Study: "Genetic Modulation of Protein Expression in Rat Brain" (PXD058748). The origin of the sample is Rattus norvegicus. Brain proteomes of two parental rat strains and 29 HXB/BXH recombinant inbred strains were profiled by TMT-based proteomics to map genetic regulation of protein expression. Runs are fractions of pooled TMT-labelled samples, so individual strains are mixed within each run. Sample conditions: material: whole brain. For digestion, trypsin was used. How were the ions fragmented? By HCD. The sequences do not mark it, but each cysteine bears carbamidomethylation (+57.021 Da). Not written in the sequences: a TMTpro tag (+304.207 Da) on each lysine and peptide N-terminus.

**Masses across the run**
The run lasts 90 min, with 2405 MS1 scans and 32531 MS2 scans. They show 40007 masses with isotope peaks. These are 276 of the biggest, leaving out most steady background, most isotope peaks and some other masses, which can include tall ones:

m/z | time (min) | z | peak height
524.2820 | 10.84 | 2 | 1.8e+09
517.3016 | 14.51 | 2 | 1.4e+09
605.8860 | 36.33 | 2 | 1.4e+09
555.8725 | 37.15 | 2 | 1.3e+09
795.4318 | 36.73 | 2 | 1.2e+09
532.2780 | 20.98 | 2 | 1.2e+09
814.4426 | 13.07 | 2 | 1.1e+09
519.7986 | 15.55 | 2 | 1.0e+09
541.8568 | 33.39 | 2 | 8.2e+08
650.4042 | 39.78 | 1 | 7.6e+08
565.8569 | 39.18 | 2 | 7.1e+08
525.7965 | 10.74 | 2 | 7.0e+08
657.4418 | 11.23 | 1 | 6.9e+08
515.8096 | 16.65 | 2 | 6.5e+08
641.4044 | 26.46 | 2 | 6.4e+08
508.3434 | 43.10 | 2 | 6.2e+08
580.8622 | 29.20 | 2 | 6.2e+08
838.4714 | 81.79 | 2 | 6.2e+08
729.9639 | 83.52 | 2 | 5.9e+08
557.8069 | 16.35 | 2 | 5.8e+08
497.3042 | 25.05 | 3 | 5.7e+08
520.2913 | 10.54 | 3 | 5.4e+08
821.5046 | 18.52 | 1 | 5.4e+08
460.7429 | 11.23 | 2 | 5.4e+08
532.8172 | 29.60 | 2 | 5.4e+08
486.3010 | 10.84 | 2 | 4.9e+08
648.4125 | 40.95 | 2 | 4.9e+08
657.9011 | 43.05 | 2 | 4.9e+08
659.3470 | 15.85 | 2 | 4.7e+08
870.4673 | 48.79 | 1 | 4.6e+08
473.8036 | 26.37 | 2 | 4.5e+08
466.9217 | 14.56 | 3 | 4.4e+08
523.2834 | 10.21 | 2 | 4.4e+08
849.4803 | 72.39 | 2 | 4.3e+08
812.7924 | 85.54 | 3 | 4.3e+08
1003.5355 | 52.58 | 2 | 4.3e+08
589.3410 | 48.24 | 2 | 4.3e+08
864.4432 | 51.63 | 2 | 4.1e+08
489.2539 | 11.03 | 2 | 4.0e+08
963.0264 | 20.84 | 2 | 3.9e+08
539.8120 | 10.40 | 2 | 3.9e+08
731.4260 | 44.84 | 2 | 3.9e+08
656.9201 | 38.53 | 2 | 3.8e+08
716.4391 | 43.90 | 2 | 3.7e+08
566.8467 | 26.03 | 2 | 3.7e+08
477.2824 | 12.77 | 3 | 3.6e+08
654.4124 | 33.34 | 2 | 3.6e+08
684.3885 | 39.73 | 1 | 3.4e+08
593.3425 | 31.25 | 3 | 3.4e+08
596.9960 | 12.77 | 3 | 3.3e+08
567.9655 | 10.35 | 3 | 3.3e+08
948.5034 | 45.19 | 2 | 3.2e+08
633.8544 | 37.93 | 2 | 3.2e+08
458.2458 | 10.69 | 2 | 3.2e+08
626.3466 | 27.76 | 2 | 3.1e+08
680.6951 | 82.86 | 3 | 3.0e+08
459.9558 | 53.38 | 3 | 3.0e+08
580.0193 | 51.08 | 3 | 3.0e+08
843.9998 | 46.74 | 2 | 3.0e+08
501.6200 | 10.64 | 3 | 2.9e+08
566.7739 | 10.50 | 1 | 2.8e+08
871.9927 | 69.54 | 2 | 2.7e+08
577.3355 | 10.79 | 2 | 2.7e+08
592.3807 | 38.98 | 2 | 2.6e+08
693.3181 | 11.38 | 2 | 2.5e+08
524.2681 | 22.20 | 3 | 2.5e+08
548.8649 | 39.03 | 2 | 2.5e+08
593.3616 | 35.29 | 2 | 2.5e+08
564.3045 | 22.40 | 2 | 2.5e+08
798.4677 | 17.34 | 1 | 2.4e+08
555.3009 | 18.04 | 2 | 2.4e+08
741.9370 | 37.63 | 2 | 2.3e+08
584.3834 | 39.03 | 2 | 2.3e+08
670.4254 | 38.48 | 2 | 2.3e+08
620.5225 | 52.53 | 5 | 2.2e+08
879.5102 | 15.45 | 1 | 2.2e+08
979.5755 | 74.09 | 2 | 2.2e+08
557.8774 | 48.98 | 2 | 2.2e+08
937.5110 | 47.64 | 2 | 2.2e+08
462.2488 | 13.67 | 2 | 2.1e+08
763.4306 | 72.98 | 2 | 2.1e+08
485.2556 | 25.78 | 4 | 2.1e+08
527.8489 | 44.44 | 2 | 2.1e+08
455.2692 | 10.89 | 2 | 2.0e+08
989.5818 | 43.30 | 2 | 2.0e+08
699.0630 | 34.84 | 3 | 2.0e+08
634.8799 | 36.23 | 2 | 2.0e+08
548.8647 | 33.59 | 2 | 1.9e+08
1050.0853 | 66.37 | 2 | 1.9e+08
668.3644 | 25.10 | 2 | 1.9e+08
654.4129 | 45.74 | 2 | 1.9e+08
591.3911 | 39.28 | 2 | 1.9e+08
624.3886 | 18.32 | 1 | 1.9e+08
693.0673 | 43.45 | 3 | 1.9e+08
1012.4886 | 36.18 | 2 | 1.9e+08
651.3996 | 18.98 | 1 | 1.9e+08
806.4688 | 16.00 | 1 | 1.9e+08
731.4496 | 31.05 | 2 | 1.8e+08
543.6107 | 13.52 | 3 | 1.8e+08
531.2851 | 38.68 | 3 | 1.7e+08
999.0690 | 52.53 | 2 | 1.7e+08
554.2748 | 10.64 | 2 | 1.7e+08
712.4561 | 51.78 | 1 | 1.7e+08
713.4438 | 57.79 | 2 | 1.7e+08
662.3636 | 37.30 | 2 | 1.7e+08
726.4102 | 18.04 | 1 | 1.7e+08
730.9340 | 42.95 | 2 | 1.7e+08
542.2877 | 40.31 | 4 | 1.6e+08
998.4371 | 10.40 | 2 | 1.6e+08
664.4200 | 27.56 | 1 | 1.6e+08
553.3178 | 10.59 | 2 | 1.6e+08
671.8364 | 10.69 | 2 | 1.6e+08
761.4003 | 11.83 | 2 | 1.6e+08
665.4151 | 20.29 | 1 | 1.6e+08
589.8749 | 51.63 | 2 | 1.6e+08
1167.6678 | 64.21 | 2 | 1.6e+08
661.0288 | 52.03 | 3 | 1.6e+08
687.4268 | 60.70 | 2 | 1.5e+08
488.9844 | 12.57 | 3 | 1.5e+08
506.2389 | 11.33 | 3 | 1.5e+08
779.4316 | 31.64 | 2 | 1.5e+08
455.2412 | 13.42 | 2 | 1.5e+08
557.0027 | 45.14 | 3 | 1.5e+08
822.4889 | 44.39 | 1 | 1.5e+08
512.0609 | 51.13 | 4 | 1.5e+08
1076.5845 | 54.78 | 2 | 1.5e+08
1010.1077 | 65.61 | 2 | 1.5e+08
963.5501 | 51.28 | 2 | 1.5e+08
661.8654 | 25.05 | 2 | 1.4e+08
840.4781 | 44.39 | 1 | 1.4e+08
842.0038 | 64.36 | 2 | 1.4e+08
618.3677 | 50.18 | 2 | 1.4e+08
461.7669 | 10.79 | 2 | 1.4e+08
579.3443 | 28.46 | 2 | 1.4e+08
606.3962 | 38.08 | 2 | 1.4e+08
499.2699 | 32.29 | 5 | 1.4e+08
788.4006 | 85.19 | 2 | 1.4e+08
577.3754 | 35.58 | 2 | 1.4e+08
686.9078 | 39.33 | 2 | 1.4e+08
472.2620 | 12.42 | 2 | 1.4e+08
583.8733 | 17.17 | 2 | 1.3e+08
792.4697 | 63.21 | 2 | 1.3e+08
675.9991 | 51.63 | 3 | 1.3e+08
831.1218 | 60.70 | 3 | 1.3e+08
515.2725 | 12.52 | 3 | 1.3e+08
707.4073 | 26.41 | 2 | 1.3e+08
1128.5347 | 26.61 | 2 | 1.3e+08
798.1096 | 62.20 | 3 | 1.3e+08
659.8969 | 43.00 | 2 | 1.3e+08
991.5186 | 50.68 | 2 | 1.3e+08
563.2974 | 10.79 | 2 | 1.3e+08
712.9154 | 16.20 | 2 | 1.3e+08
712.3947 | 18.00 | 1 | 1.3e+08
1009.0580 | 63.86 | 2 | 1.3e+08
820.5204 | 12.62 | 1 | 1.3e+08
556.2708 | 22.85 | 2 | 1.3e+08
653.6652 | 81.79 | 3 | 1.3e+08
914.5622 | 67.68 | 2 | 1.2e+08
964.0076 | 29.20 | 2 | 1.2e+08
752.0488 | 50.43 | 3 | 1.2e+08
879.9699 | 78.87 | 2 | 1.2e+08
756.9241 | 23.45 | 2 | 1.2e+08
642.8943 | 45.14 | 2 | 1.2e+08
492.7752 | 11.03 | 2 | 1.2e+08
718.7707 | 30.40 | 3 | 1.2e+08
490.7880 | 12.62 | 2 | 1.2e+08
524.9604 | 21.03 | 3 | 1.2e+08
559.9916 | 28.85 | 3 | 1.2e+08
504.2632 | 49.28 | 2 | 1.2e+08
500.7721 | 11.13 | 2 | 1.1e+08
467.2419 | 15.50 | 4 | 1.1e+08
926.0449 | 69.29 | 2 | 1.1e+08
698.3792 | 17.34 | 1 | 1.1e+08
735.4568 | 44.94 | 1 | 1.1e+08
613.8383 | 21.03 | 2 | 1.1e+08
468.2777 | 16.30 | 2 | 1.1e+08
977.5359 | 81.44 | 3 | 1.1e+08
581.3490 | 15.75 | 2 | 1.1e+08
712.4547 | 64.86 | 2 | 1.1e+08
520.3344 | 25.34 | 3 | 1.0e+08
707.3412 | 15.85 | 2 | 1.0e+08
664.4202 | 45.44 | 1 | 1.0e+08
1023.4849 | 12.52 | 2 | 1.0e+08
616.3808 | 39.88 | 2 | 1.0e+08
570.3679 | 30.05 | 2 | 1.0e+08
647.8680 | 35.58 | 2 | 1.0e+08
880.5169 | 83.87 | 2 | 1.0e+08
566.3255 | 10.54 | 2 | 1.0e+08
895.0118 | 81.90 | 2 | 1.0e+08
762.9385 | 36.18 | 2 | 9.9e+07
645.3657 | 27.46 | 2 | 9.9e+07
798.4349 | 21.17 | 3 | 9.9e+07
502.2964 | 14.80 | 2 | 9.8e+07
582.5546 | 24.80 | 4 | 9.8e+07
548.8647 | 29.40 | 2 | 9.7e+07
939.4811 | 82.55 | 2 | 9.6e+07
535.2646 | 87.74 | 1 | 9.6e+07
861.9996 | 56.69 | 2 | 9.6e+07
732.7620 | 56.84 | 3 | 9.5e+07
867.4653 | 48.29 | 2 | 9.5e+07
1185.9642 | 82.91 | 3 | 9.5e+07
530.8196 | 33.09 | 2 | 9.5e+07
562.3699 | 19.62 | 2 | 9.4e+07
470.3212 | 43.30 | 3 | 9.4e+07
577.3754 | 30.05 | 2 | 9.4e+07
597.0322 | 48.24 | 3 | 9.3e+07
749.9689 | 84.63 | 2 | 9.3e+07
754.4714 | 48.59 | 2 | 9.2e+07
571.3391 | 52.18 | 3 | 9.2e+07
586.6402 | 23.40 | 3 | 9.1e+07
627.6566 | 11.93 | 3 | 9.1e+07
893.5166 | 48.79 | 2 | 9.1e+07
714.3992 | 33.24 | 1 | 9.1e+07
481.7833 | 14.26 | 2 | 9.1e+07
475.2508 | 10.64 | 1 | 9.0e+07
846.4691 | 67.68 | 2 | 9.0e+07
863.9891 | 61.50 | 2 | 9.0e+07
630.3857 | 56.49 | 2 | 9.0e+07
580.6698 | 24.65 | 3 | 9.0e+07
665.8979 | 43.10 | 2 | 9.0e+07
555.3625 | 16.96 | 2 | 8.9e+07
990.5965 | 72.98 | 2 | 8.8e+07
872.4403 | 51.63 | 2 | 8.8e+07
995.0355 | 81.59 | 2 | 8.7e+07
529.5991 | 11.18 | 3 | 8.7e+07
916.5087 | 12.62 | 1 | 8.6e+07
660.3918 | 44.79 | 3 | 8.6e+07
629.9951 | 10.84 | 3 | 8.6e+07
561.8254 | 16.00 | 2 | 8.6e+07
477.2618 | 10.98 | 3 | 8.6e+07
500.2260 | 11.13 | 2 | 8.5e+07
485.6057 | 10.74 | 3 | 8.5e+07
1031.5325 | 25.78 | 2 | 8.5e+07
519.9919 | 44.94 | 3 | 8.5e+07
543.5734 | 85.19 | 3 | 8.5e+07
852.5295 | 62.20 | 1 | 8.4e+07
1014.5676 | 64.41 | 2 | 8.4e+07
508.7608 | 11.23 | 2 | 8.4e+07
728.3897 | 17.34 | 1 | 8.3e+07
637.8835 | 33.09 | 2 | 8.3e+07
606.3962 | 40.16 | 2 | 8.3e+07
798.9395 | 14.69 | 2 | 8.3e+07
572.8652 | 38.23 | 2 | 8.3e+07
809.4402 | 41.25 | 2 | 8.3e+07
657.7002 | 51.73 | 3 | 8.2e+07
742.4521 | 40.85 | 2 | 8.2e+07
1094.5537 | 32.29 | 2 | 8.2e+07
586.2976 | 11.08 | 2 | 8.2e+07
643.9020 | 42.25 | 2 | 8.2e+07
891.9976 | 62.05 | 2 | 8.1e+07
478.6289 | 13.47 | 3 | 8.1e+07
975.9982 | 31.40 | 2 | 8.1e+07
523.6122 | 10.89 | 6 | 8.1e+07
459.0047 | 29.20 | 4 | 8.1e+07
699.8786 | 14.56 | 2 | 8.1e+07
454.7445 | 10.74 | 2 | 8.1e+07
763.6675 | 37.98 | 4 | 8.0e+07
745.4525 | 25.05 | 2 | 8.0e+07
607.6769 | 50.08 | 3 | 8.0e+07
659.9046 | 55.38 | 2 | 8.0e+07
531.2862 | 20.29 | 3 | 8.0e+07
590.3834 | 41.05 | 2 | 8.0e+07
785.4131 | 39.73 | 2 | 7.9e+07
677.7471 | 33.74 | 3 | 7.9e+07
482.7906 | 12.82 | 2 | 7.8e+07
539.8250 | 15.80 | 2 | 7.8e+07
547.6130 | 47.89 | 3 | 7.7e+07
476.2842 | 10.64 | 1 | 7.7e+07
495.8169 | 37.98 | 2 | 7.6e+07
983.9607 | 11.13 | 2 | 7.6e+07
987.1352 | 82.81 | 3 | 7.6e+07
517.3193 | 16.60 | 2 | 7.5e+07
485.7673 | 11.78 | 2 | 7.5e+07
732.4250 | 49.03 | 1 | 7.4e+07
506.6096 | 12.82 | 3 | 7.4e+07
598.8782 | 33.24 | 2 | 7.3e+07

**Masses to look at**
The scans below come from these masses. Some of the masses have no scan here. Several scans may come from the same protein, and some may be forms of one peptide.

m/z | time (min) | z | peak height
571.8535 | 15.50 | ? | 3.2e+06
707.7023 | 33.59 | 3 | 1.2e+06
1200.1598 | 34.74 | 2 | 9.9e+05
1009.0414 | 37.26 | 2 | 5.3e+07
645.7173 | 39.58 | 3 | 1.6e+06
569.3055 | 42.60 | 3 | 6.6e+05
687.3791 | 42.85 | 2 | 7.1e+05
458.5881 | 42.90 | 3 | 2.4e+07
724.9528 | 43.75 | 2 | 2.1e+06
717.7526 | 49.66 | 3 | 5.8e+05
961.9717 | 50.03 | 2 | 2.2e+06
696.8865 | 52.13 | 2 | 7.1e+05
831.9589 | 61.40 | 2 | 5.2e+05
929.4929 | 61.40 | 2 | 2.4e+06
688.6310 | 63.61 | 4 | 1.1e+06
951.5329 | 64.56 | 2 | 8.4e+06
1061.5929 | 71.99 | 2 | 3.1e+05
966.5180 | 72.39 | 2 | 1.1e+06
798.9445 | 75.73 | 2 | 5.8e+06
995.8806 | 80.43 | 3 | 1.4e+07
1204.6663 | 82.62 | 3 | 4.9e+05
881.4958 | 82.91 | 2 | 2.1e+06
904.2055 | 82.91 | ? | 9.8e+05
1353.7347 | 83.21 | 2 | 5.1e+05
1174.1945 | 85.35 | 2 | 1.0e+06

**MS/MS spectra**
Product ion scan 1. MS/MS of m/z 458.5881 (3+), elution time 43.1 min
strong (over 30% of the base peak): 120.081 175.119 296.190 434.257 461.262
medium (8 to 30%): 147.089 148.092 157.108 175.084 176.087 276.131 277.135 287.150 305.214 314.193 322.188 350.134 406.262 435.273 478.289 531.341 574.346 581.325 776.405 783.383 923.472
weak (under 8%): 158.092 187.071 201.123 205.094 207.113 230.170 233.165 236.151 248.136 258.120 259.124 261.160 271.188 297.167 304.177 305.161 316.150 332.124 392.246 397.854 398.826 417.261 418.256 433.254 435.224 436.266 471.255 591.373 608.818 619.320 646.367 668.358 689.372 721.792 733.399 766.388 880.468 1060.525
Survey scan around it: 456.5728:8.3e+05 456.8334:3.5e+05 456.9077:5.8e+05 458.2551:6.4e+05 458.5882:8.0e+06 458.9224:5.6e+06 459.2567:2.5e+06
Proposed sequence: EFSDIFRR, probability 99%
Source protein: Vesicle-fusing ATPase (Nsf, Q9QUL6)
Peak annotations:
mz,ion
120.081,imm F
157.108,y1-H2O
158.092,y1-NH3
175.119,y1
233.165,internal IF-CO
261.160,internal IF
296.190,y4++
304.177,internal FR
305.214,tag ion
314.193,y2-NH3
316.150,internal SDI
332.124,internal FSD-H2O
350.134,internal FSD
406.262,a1
417.261,internal IFR
434.257,b1
461.262,y3-NH3
478.289,y3
574.346,y4-NH3
581.325,b2
591.373,y4
668.358,b3
689.372,y5-NH3
776.405,y6-NH3
783.383,b4
923.472,y7-NH3

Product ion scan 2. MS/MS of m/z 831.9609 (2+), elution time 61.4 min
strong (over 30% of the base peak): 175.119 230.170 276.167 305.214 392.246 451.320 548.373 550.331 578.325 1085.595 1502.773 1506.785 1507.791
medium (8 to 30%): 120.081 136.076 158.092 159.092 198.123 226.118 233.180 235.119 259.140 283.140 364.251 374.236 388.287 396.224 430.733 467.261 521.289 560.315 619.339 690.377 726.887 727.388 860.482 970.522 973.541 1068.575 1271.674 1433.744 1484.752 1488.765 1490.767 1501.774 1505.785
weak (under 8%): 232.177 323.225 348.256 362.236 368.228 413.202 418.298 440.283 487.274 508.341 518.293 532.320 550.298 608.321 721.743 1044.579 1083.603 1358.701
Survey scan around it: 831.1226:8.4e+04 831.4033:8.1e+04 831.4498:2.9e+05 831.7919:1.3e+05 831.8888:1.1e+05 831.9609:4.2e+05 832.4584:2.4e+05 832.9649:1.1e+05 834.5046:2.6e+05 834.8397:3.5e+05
Proposed sequence: SWPQGLATLETR, probability 99%
Source protein: E3 ubiquitin-protein ligase NRDP1 (Rnf41, G3V930)
Peak annotations:
mz,ion
158.092,y1-NH3
159.092,imm W
175.119,y1
198.123,internal PQ-CO
226.118,internal PQ
259.140,y2-NH3
276.167,y2
283.140,internal PQG
305.214,tag ion
364.251,a1
392.246,b1
396.224,internal PQGL
467.261,internal PQGLA
518.293,y4
550.331,a2
560.315,b2-H2O
578.325,b2
619.339,y5
690.377,y6
860.482,y8
970.522,y9-H2O
973.541,b6
1044.579,b7
1068.575,y10-NH3
1085.595,y10
1271.674,y11

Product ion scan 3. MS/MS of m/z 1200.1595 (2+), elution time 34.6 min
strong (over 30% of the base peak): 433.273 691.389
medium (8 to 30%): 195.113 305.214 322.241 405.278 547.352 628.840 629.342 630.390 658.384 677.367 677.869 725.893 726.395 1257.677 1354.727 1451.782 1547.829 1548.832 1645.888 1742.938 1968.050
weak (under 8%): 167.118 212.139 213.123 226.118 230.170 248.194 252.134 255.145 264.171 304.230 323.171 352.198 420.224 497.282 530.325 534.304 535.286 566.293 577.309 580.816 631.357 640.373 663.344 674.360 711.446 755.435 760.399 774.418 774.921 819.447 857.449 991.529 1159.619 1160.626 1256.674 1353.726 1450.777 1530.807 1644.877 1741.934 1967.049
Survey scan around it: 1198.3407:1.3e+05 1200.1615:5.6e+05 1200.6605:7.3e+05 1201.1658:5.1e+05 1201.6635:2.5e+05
Proposed sequence: QPQPPPPPPPATAQPPPGAPR, probability 99%
Source protein: Striatin-interacting protein 1 (Strip1, G3V8E2)
Peak annotations:
mz,ion
167.118,internal PP-CO
195.113,internal PP
226.118,internal PQ
252.134,internal PPG
255.145,y2-NH3
305.214,tag ion
323.171,internal PQP
405.278,a1
420.224,internal PQPP
433.273,b1
497.282,y5
530.325,b2
535.286,internal PPPATA
566.293,internal PPATAQ
577.309,y6-NH3
628.840,y13++
629.342,y13++ isotope
630.390,a3
640.373,b3-H2O
658.384,b3
674.360,y7-NH3
677.367,y14++
691.389,y7
725.893,y15++
726.395,y15++ isotope
755.435,b4
774.418,y16++
819.447,y8
991.529,y10
1159.619,y12
1160.626,y12 isotope
1256.674,y13
1257.677,y13 isotope
1353.726,y14
1450.777,y15
1530.807,y16-NH3
1547.829,y16
1548.832,y16 isotope
1644.877,y17
1741.934,y18
1967.049,y20

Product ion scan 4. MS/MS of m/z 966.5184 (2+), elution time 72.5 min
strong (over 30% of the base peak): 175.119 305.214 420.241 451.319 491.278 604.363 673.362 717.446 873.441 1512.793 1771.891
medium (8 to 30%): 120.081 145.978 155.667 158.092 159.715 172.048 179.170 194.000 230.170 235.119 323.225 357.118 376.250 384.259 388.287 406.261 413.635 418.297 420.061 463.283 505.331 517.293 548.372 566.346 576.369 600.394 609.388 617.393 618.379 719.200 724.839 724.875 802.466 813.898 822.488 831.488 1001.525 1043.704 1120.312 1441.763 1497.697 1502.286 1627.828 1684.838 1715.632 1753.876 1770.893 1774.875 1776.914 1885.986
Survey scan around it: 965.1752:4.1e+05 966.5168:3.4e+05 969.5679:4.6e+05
Proposed sequence: DALLNVEAELQQER, probability 99%
Source protein: Family with sequence similarity 184, member A (Fam184a, A0A8I5ZS46)
Peak annotations:
mz,ion
158.092,y1-NH3
175.119,y1
305.214,tag ion
420.241,b1
463.283,a2
491.278,b2
576.369,a3
604.363,b3
673.362,y5
717.446,b4
831.488,b5
873.441,y7
1441.763,y12
1512.793,y13

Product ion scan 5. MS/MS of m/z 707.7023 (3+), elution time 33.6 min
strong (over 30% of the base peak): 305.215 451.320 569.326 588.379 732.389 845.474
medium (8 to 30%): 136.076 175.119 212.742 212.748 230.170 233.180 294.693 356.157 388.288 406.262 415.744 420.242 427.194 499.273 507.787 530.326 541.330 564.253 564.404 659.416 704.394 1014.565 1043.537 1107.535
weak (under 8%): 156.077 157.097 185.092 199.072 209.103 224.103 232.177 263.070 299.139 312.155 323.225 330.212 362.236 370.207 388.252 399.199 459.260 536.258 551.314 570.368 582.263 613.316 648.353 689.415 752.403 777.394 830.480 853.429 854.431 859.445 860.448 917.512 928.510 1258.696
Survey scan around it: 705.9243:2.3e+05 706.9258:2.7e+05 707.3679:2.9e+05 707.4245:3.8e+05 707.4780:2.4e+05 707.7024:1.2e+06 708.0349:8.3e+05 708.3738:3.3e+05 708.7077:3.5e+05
Proposed sequence: TYYLM[+15.9949]DPSGNAHK, probability 99%
Source protein: 3-phosphoinositide-dependent protein kinase 1 (Pdpk1, O55173)
Peak annotations:
mz,ion
136.076,imm Y
157.097,internal PS-CO
185.092,internal PS
209.103,internal AH
263.070,internal M[+15.9949]D
294.693,y2++
305.215,tag ion
330.212,y3++
356.157,internal PSGN
406.262,b1
415.744,y5++
427.194,internal PSGNA
451.320,y1
459.260,y6++
499.273,y7-NH3++
507.787,y7++
541.330,a2
551.314,b2-H2O
564.253,internal PSGNAH
569.326,b2
570.368,y2-H2O
588.379,y2
659.416,y3
704.394,a3
732.389,b3
830.480,y5
845.474,b4
917.512,y6
928.510,b5-CH4SO
1014.565,y7
1043.537,b6-CH4SO
1107.535,b6

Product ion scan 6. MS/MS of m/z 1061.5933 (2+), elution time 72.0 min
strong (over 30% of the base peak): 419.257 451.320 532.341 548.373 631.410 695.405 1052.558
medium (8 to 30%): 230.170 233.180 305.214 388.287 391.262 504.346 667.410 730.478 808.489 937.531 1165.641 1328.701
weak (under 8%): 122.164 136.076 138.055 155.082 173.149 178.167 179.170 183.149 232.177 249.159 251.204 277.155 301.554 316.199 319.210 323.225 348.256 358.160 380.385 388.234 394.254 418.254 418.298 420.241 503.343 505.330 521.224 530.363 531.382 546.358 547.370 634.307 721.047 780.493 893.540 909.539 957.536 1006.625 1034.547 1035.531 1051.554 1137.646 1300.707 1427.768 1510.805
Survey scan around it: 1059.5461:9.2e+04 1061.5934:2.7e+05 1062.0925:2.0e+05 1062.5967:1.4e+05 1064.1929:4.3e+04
Proposed sequence: NIYLEDIYVM[+15.9949]PK, probability 99%
Source protein: Spermidine/spermine N1-acetyltransferase family member 2 (Sat2, A0A0G2K1J8)
Peak annotations:
mz,ion
136.076,imm Y
249.159,internal IY-CO
277.155,internal IY
305.214,tag ion
358.160,internal LED
391.262,a1
419.257,b1
451.320,y1
504.346,a2
521.224,internal YLED
530.363,y2-H2O
532.341,b2
548.373,y2
631.410,y3-CH4SO
667.410,a3
695.405,b3
730.478,y4-CH4SO
780.493,a4
808.489,b4
893.540,y5-CH4SO
909.539,a5
937.531,b5
957.536,y5
1006.625,y6-CH4SO
1034.547,b6-H2O
1035.531,b6-NH3
1052.558,b6
1137.646,a7
1165.641,b7
1300.707,a8
1328.701,b8
1427.768,b9
1510.805,b10-CH4SO

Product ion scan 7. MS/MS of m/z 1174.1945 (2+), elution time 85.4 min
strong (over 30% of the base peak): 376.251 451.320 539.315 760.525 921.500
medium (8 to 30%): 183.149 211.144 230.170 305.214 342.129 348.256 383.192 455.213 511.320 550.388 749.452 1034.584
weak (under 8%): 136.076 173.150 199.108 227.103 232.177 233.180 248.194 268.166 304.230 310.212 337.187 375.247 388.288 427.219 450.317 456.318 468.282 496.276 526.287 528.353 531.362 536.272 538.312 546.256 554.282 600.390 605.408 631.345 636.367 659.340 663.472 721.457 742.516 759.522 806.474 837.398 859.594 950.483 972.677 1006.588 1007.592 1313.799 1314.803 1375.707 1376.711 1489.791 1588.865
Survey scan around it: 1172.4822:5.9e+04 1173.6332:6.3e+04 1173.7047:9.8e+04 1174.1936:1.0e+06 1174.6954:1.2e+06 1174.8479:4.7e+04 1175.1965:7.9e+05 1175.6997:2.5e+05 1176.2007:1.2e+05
Proposed sequence: AYPLGDIPEDLVPLVK, probability 99%
Source protein: VPS8 subunit of CORVET complex (Vps8, A0A8I5XWN5)
Peak annotations:
mz,ion
136.076,imm Y
183.149,internal PL-CO
199.108,internal PE-CO
211.144,internal PL
227.103,internal PE
268.166,internal PLG
305.214,tag ion
310.212,internal LVP
342.129,internal PED
348.256,a1
376.251,b1
383.192,internal PLGD
451.320,y1
455.213,internal DIPE
496.276,internal PLGDI
511.320,a2
539.315,b2
550.388,y2
554.282,internal PEDLV
636.367,b3
663.472,y3
721.457,a4
742.516,y4-H2O
749.452,b4
760.525,y4
806.474,b5
859.594,y5
921.500,b6
972.677,y6
1006.588,a7
1007.592,a7 isotope
1034.584,b7
1313.799,y9
1375.707,b10
1376.711,b10 isotope

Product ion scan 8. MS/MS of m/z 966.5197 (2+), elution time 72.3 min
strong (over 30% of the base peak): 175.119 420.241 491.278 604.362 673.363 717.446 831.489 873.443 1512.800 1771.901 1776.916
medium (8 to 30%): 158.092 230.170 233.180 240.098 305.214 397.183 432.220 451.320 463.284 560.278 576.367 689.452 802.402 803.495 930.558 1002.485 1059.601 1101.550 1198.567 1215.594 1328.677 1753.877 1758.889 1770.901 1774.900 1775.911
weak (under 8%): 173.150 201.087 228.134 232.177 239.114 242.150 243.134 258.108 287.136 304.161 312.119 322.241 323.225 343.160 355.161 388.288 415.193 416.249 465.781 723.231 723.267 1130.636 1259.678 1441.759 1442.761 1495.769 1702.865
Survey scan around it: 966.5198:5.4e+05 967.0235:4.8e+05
The same precursor as scan 4 and at about the same time. Shared peaks include that scan's b3, b4, b5, y1, y5, y7, y12 and y13.
Proposed sequence: DALLNVEAELQQER, probability 99%
Source protein: Family with sequence similarity 184, member A (Fam184a, A0A8I5ZS46)
Peak annotations:
mz,ion
158.092,y1-NH3
175.119,y1
201.087,internal EA
228.134,internal LN
240.098,internal QE-H2O
242.150,internal LQ
243.134,internal EL
258.108,internal QE
287.136,y2-NH3
304.161,y2
305.214,tag ion
343.160,internal NVE
415.193,y3-NH3
420.241,b1
432.220,y3
463.284,a2
491.278,b2
560.278,y4
576.367,a3
604.362,b3
673.363,y5
689.452,a4
717.446,b4
802.402,y6
803.495,a5
831.489,b5
873.443,y7
930.558,b6
1002.485,y8
1059.601,b7
1101.550,y9
1130.636,b8
1198.567,y10-NH3
1215.594,y10
1259.678,b9
1328.677,y11
1441.759,y12
1442.761,y12 isotope
1495.769,y13-NH3
1512.800,y13

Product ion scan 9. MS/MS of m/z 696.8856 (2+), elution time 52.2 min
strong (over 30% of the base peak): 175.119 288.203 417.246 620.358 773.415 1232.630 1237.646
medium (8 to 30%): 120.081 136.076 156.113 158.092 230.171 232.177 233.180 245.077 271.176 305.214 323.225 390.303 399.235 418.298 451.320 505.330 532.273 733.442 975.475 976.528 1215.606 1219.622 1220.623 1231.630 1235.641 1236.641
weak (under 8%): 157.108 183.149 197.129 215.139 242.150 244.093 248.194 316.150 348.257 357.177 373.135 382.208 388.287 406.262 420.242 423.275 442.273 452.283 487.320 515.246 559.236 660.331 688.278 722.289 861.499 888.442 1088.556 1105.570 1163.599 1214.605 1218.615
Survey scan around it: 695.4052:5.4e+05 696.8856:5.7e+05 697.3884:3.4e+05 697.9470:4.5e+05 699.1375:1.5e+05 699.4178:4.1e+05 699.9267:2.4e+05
Proposed sequence: ISDLQDELR, probability 99%
Source protein: Family with sequence similarity 184, member A (Fam184a, A0A8I5ZS46)
Peak annotations:
mz,ion
157.108,y1-H2O
158.092,y1-NH3
175.119,y1
242.150,internal LQ
244.093,internal QD
245.077,internal DE
271.176,y2-NH3
288.203,y2
305.214,tag ion
316.150,internal SDL
357.177,internal DLQ
373.135,internal QDE
390.303,a1
399.235,y3-H2O
417.246,y3
418.298,b1
487.320,b2-H2O
505.330,b2
515.246,y4-NH3
532.273,y4
620.358,b3
660.331,y5
733.442,b4
773.415,y6
861.499,b5
888.442,y7
975.475,y8
976.528,b6
1105.570,b7

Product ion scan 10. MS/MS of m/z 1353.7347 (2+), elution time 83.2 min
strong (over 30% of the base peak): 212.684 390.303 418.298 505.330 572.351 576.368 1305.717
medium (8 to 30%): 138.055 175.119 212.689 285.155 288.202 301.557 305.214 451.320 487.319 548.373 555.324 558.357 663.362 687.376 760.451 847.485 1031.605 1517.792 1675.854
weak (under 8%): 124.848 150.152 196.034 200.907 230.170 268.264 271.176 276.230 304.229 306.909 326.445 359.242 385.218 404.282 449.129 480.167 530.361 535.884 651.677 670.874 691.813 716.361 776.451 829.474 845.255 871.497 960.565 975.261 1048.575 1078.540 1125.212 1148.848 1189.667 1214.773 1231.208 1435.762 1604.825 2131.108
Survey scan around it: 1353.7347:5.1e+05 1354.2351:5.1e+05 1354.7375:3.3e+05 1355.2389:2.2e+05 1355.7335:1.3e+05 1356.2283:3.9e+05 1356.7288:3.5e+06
Proposed sequence: LSAPSSLAASPDGTLYIADLGNIR, probability 99%
Source protein: Teneurin transmembrane protein 3 (Tenm3, A0ABK0M886)
Peak annotations:
mz,ion
175.119,y1
271.176,y2-NH3
285.155,internal LGN
288.202,y2
305.214,tag ion
385.218,y3-NH3
390.303,a1
418.298,b1
487.319,b2-H2O
505.330,b2
548.373,a3
555.324,y5-NH3
558.357,b3-H2O
572.351,y5
576.368,b3
687.376,y6
760.451,b5
829.474,b6-H2O
847.485,b6
871.497,y8
960.565,b7
1031.605,b8
1189.667,b10
1305.717,y12
1517.792,y14
1604.825,y15
1675.854,y16
2131.108,y21

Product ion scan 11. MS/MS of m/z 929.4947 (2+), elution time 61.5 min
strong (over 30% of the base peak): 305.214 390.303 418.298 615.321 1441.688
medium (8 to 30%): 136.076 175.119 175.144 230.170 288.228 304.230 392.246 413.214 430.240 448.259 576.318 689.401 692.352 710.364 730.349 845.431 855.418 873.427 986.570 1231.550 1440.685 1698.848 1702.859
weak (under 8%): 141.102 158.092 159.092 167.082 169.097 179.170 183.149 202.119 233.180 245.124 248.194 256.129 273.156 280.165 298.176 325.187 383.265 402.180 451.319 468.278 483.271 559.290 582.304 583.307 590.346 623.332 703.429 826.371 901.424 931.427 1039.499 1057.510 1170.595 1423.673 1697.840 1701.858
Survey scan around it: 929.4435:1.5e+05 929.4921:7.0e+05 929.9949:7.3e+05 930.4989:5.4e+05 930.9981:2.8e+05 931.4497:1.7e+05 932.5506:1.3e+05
Proposed sequence: LPLGGWAEDGQPASR, probability 90%
Source protein: Autophagy-related protein 9A (Atg9a, Q5FWU3)
Peak annotations:
mz,ion
141.102,internal PA-CO
158.092,y1-NH3
159.092,imm W
169.097,internal PA
175.119,y1
245.124,y2-NH3
256.129,internal PAS
305.214,tag ion
325.187,internal PLGG
390.303,a1
413.214,y4-NH3
418.298,b1
430.240,y4
582.304,internal PLGGWA
615.321,y6
730.349,y7
1440.685,y14

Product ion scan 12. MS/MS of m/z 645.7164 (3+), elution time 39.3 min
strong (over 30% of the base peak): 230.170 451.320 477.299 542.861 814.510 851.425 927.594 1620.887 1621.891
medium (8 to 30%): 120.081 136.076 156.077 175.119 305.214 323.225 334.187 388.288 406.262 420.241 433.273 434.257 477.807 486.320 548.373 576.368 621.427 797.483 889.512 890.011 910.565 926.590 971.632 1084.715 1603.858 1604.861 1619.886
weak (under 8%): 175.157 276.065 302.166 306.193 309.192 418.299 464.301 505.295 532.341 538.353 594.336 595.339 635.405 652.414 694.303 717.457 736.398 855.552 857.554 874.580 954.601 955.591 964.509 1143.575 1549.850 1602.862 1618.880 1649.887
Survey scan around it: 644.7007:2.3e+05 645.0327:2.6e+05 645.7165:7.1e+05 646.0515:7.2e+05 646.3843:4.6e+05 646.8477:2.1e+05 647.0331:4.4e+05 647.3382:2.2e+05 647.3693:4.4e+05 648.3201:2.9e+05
Proposed sequence: TAVCDIPPRGLK, probability 99%
Source protein: Tubulin beta-4B chain (Tubb4b, Q6P9T8) (or a close relative)
Peak annotations:
mz,ion
305.214,tag ion
406.262,b1
451.320,y1
464.301,internal IPPR
477.299,b2
477.807,y6-NH3++
486.320,y6++
542.861,y7++
548.373,a3
576.368,b3
621.427,y3
736.398,b4
851.425,b5
857.554,y5-NH3
874.580,y5
954.601,y6-NH3
964.509,b6
971.632,y6
1084.715,y7

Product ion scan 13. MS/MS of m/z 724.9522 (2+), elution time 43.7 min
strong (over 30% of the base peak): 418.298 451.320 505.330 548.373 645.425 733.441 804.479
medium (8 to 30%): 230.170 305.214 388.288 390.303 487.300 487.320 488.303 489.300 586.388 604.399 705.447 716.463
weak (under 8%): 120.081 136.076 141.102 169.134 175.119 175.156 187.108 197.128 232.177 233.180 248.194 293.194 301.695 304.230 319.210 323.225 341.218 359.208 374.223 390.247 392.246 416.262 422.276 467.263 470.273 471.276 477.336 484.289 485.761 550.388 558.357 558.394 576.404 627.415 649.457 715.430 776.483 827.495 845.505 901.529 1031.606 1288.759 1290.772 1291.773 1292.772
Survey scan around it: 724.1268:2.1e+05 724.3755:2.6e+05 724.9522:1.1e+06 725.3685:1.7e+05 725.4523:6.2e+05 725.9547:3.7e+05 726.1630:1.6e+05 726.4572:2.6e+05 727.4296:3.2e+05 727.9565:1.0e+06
Proposed sequence: LSVEAPPK, probability 99%
Source protein: IST1 homolog (Ist1, Q568Z6)
Peak annotations:
mz,ion
187.108,internal SV
305.214,tag ion
390.303,a1
418.298,b1
451.320,y1
477.336,a2
487.320,b2-H2O
505.330,b2
548.373,y2
576.404,a3
586.388,b3-H2O
604.399,b3
627.415,y3-H2O
645.425,y3
705.447,a4
715.430,b4-H2O
716.463,y4
733.441,b4
776.483,a5
804.479,b5
827.495,y5-H2O
845.505,y5
901.529,b6
1031.606,y7

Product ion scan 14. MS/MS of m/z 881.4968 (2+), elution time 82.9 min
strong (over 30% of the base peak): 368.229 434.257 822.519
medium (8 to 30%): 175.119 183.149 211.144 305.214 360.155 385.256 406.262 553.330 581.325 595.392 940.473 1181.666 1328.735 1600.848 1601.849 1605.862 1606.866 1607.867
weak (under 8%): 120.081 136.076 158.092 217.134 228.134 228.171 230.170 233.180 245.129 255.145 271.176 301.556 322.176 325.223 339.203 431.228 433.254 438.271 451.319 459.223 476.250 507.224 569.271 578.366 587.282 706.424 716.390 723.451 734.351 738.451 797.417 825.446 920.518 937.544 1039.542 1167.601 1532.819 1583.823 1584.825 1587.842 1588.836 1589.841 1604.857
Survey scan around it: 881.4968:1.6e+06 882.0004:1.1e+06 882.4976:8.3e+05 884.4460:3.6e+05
Proposed sequence: EFPFDVQPIPLR, probability 99%
Source protein: Axin interactor, dorsalization-associated protein (Aida, B1WBV1)
Peak annotations:
mz,ion
120.081,imm F
158.092,y1-NH3
175.119,y1
183.149,internal PI-CO
211.144,internal PI
217.134,internal FP-CO
228.134,internal VQ
245.129,internal FP
271.176,y2-NH3
305.214,tag ion
339.203,internal QPI
360.155,internal PFD
368.229,y3-NH3
385.256,y3
406.262,a1
434.257,b1
438.271,internal VQPI
459.223,internal PFDV
507.224,internal FPFD
553.330,a2
578.366,y5-NH3
581.325,b2
587.282,internal PFDVQ
595.392,y5
706.424,y6-NH3
723.451,y6
822.519,y7
825.446,b4
920.518,y8-NH3
937.544,y8
940.473,b5
1039.542,b6
1167.601,b7
1181.666,y10
1328.735,y11

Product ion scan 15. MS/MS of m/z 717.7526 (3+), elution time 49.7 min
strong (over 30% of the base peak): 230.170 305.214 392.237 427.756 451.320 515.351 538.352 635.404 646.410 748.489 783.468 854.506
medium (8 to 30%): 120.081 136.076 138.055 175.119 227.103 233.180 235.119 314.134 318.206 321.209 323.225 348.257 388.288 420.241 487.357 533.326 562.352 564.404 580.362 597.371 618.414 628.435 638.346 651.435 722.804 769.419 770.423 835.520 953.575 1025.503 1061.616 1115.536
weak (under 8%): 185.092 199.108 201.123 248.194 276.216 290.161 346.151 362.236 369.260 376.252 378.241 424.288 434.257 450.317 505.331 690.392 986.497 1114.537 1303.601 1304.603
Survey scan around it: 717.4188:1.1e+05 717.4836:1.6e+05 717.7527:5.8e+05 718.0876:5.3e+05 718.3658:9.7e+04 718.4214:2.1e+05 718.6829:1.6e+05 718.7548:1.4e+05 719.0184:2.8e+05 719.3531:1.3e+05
Proposed sequence: DLLHAVHPESPSLK, probability 99%
Source protein: Phosphatidylinositol-3,5-bisphosphate 3-phosphatase MTMR6 (Mtmr6, A0A0G2JXT6)
Peak annotations:
mz,ion
185.092,internal SP
199.108,internal PE-CO
201.123,internal SL
227.103,internal PE
235.119,internal HP
305.214,tag ion
314.134,internal PES
392.237,b4++
420.241,b1
427.756,b5++
451.320,y1
505.331,a2
533.326,b2
564.404,y2
618.414,a3
646.410,b3
651.435,y3
748.489,y4
783.468,b4
835.520,y5
854.506,b5
953.575,b6
1061.616,y7

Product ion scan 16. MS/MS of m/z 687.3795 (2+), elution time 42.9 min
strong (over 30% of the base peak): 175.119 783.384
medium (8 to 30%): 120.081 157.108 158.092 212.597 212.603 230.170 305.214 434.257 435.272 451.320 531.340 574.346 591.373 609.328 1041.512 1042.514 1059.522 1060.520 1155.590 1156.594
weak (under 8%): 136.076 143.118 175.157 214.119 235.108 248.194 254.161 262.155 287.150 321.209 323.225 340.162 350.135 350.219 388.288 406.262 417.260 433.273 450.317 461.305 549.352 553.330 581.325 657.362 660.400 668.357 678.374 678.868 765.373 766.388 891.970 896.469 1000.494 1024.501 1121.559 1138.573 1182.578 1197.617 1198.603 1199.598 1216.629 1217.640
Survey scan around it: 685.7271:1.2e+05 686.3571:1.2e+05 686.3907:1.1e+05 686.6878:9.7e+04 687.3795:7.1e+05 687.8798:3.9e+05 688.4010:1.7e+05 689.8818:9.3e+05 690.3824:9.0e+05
Same neutral mass as scan 1, at another charge and at about the same time. Recurring here: scan 1's b1, b2, b3, b4, y1 and y4.
Proposed sequence: EFSDIFRR, probability 98%
Source protein: Vesicle-fusing ATPase (Nsf, Q9QUL6)
Peak annotations:
mz,ion
120.081,imm F
157.108,y1-H2O
158.092,y1-NH3
175.119,y1
235.108,internal FS
305.214,tag ion
350.135,internal FSD
406.262,a1
417.260,internal IFR
434.257,b1
553.330,a2
574.346,y4-NH3
581.325,b2
591.373,y4
668.357,b3
678.374,precursor-H2O++
678.868,precursor-NH3++
765.373,b4-H2O
783.384,b4
896.469,b5

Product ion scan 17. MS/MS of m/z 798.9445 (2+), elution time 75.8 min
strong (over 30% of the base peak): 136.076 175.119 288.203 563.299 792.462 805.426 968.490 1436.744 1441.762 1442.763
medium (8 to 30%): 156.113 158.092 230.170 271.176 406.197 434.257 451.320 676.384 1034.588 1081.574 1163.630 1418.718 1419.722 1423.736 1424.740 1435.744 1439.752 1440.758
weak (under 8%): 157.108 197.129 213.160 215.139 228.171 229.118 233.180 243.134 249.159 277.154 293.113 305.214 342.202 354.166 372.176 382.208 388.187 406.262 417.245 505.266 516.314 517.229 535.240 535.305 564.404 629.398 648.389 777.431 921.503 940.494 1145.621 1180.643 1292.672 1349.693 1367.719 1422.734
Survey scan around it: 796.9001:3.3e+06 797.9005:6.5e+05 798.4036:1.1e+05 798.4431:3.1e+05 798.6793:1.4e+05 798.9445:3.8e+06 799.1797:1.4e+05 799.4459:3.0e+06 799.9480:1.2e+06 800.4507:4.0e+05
Proposed sequence: EEIEYLVELR, probability 99%
Source protein: Sorting nexin-30 (Snx30, A0A0G2JUF2)
Peak annotations:
mz,ion
136.076,imm Y
157.108,y1-H2O
158.092,y1-NH3
175.119,y1
213.160,internal LV
215.139,internal EI-CO
229.118,internal VE
243.134,internal EI
249.159,internal YL-CO
271.176,y2-NH3
277.154,internal YL
288.203,y2
293.113,internal EY
305.214,tag ion
342.202,internal LVE
354.166,internal EIE-H2O
372.176,internal EIE
388.187,internal IEY-H2O
406.197,internal IEY
406.262,a1
417.245,y3
434.257,b1
505.266,internal EYLV
516.314,y4
535.240,internal EIEY
535.305,a2
563.299,b2
629.398,y5
648.389,a3
676.384,b3
777.431,a4
792.462,y6
805.426,b4
921.503,y7
940.494,a5
968.490,b5
1034.588,y8
1081.574,b6
1145.621,y9-H2O
1163.630,y9
1180.643,b7

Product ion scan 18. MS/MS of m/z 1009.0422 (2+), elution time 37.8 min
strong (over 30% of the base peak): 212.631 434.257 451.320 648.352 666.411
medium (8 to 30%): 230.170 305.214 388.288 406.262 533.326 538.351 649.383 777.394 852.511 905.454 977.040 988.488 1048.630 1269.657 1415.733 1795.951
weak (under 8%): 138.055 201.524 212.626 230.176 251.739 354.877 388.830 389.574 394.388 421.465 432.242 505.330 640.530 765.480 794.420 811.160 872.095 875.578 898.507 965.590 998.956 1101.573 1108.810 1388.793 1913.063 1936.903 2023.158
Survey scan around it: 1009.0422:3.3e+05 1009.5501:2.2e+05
Proposed sequence: EVDEQM[+15.9949]LSVQSK, probability 99%
Source protein: a variant or close relative of Tubulin beta-4B chain (Tubb4b, Q6P9T8)
Peak annotations:
mz,ion
305.214,tag ion
406.262,a1
434.257,b1
451.320,y1
505.330,a2
533.326,b2
538.351,y2
648.352,b3
649.383,y3-NH3
666.411,y3
765.480,y4
777.394,b4
852.511,y5
905.454,b5
965.590,y6
977.040,precursor-CH4SO++
988.488,b6-CH4SO
1048.630,y7-CH4SO
1101.573,b7-CH4SO
1415.733,b10-CH4SO

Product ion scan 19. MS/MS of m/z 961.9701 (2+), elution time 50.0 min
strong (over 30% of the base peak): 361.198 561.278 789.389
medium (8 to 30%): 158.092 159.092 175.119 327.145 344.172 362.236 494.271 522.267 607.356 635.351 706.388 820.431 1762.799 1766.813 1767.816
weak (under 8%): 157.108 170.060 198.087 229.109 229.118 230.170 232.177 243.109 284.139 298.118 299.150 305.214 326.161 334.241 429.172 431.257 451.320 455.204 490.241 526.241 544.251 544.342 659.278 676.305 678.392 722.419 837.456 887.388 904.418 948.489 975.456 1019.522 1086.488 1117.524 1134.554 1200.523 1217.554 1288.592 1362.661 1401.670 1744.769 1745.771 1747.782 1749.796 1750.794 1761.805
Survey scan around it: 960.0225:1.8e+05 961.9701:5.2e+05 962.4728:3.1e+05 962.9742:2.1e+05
Proposed sequence: GCLANQADLDAEWR, probability 99%
Source protein: Glypican-1 (Gpc1, P35053)
Peak annotations:
mz,ion
157.108,y1-H2O
158.092,y1-NH3
159.092,imm W
175.119,y1
229.118,internal DL
243.109,internal NQ
305.214,tag ion
334.241,a1
344.172,y2-NH3
361.198,y2
362.236,b1
429.172,internal NQAD
490.241,y3
494.271,a2
522.267,b2
544.251,y4-NH3
561.278,y4
607.356,a3
635.351,b3
659.278,y5-NH3
676.305,y5
678.392,a4
706.388,b4
789.389,y6
820.431,b5
887.388,y7-NH3
904.418,y7
948.489,b6
975.456,y8
1019.522,b7
1086.488,y9-NH3
1117.524,b8-NH3
1134.554,b8
1200.523,y10-NH3
1217.554,y10
1288.592,y11
1362.661,b10
1401.670,y12

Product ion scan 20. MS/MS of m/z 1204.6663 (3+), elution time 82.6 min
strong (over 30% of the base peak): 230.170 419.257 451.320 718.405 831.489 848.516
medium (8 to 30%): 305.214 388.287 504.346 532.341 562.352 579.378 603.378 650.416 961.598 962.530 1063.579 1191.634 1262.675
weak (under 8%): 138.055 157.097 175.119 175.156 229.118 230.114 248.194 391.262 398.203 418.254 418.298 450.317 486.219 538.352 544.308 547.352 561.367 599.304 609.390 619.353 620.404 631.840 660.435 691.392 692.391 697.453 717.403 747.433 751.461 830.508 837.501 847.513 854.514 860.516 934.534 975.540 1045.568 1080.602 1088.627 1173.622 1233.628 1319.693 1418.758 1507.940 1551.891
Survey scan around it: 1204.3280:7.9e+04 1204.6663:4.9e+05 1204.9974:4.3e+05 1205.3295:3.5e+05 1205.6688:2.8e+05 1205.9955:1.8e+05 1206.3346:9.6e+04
Proposed sequence: NIADLMTQAGVEELDAENKIPTAQK, probability 99%
Source protein: Heat shock factor-binding protein 1 (Hsbp1, Q8K3X8)
Peak annotations:
mz,ion
157.097,internal GV
229.118,internal DL
230.114,internal TQ
305.214,tag ion
391.262,a1
398.203,internal PTAQ
419.257,b1
451.320,y1
504.346,a2
532.341,b2
547.352,internal NK
561.367,y2-H2O
562.352,y2-NH3
579.378,y2
603.378,b3
650.416,y3
660.435,internal NKI
697.453,y7++
718.405,b4
747.433,internal AENK
751.461,y4
830.508,y5-H2O
831.489,b5
848.516,y5
854.514,y10++
934.534,a6
961.598,y6
962.530,b6
1045.568,b7-H2O
1063.579,b7
1173.622,b8-H2O
1191.634,b8
1262.675,b9
1319.693,b10
1418.758,b11
1507.940,y8

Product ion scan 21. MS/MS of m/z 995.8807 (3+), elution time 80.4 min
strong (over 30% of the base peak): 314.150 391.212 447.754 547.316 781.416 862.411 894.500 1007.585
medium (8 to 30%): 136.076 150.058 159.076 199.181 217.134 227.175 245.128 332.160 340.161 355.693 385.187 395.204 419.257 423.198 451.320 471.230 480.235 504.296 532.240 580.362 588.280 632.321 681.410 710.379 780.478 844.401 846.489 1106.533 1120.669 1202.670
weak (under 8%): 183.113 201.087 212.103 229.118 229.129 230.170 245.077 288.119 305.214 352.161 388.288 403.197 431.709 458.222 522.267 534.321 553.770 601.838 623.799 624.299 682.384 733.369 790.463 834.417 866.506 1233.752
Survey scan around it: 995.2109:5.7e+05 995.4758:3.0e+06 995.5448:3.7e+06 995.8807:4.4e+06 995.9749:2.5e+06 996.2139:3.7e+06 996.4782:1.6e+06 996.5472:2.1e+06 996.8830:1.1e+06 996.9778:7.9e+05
Proposed sequence: NQYALLLIIDEEPGGQM[+15.9949]VTEK, probability 90%
Source protein: Inactive dipeptidyl peptidase 10 (Dpp10, Q6Q629)
Peak annotations:
mz,ion
136.076,imm Y
212.103,internal PGG
305.214,tag ion
340.161,internal PGGQ
419.257,b1
451.320,y1
547.316,b2
580.362,y2
681.410,y3
682.384,a3
710.379,b3
780.478,y4
781.416,b4
866.506,a5
894.500,b5
1007.585,b6
1120.669,b7
1202.670,y9-CH4SO
1233.752,b8

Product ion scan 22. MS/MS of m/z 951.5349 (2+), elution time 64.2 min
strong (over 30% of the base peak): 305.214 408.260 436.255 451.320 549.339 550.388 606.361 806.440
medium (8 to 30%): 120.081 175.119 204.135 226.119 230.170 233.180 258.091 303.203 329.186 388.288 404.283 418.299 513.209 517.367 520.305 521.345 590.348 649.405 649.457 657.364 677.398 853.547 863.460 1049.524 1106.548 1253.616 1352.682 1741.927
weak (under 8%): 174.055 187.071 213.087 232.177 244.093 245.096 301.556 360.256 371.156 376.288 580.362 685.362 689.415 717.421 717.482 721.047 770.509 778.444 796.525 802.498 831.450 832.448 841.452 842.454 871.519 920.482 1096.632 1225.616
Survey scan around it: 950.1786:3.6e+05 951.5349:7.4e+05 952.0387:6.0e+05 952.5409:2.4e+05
Proposed sequence: MLGAEGGEGFVVK, probability 99%
Source protein: Heterogeneous nuclear ribonucleoprotein H (Hnrnph1, Q8VHV7)
Peak annotations:
mz,ion
120.081,imm F
187.071,internal EG
244.093,internal EGG
305.214,tag ion
408.260,a1
436.255,b1
451.320,y1
520.305,y7++
521.345,a2
549.339,b2
550.388,y2
606.361,b3
649.405,a4
649.457,y3
677.398,b4
778.444,a5
796.525,y4
806.440,b5
853.547,y5
863.460,b6
920.482,b7
1049.524,b8
1096.632,y8
1106.548,b9
1225.616,a10
1253.616,b10
1352.682,b11

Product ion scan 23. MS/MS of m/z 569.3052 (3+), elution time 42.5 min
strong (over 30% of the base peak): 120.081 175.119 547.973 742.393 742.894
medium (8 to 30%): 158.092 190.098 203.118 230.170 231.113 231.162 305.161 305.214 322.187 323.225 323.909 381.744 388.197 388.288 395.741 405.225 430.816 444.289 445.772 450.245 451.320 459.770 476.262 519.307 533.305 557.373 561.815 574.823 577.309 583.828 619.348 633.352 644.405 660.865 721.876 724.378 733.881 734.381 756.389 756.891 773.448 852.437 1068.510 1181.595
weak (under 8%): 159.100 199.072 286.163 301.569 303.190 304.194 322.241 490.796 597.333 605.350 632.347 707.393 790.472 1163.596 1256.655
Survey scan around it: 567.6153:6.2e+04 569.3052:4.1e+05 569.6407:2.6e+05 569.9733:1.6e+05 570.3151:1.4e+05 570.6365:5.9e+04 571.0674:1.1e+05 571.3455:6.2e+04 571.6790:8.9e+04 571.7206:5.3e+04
Proposed sequence: RISEQFTAM[+15.9949]FR, probability 99%
Source protein: Tubulin beta-4B chain (Tubb4b, Q6P9T8) (or a close relative)
Peak annotations:
mz,ion
120.081,imm F
158.092,y1-NH3
175.119,y1
231.162,b1++
305.161,y2-NH3
305.214,tag ion
322.187,y2
395.741,b4++
405.225,y3-CH4SO
459.770,b5++
476.262,y4-CH4SO
533.305,b6++
547.973,precursor-CH4SO+++
557.373,b2-NH3
574.823,b7-H2O++
577.309,y5-CH4SO
583.828,b7++
619.348,b8++
644.405,b3-NH3
724.378,y6-CH4SO
773.448,b4-NH3
790.472,b4
852.437,y7-CH4SO
1068.510,y9-CH4SO
1181.595,y10-CH4SO

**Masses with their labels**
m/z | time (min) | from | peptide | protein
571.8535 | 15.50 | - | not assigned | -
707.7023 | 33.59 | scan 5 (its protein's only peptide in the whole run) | TYYLM[+15.9949]DPSGNAHK | Pdpk1 (rests on one peptide)
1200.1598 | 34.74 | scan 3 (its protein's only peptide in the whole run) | QPQPPPPPPPATAQPPPGAPR | Strip1 (rests on one peptide)
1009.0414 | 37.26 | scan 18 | EVDEQM[+15.9949]LSVQSK | a variant or close relative of Tubb4b
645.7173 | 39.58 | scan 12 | TAVCDIPPRGLK | Tubb4b (or a close relative)
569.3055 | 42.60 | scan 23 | RISEQFTAM[+15.9949]FR | Tubb4b (or a close relative)
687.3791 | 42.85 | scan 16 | EFSDIFRR | Nsf
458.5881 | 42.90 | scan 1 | EFSDIFRR | Nsf
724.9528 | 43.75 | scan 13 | LSVEAPPK | Ist1
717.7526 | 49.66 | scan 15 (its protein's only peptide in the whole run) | DLLHAVHPESPSLK | Mtmr6 (rests on one peptide)
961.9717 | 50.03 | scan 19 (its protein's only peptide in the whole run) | GCLANQADLDAEWR | Gpc1 (rests on one peptide)
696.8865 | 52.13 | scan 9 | ISDLQDELR | Fam184a
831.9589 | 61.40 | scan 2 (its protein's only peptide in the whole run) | SWPQGLATLETR | Rnf41 (rests on one peptide)
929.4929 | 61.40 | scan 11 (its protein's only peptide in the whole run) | LPLGGWAEDGQPASR | Atg9a (rests on one peptide)
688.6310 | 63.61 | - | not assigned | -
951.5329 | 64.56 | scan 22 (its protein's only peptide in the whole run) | MLGAEGGEGFVVK | Hnrnph1 (rests on one peptide)
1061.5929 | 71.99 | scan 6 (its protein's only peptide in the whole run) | NIYLEDIYVM[+15.9949]PK | Sat2 (rests on one peptide)
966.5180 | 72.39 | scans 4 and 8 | DALLNVEAELQQER | Fam184a
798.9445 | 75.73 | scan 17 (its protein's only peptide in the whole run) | EEIEYLVELR | Snx30 (rests on one peptide)
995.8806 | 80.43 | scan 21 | NQYALLLIIDEEPGGQM[+15.9949]VTEK | Dpp10
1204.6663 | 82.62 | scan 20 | NIADLMTQAGVEELDAENKIPTAQK | Hsbp1
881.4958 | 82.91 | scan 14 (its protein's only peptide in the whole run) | EFPFDVQPIPLR | Aida (rests on one peptide)
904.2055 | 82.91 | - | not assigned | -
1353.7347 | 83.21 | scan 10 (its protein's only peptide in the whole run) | LSAPSSLAASPDGTLYIADLGNIR | Tenm3 (rests on one peptide)
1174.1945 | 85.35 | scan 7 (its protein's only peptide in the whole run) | AYPLGDIPEDLVPLVK | Vps8 (rests on one peptide)

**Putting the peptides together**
- Scans 4, 8 and 9: 2 peptides of Family with sequence similarity 184, member A (Fam184a, A0A8I5ZS46). These scans cover residues 602-615 and 886-894 of its 1122 residues.
- Scans 12, 18 and 23: 3 peptides of Tubulin beta-4B chain (Tubb4b, Q6P9T8) or of its close relatives.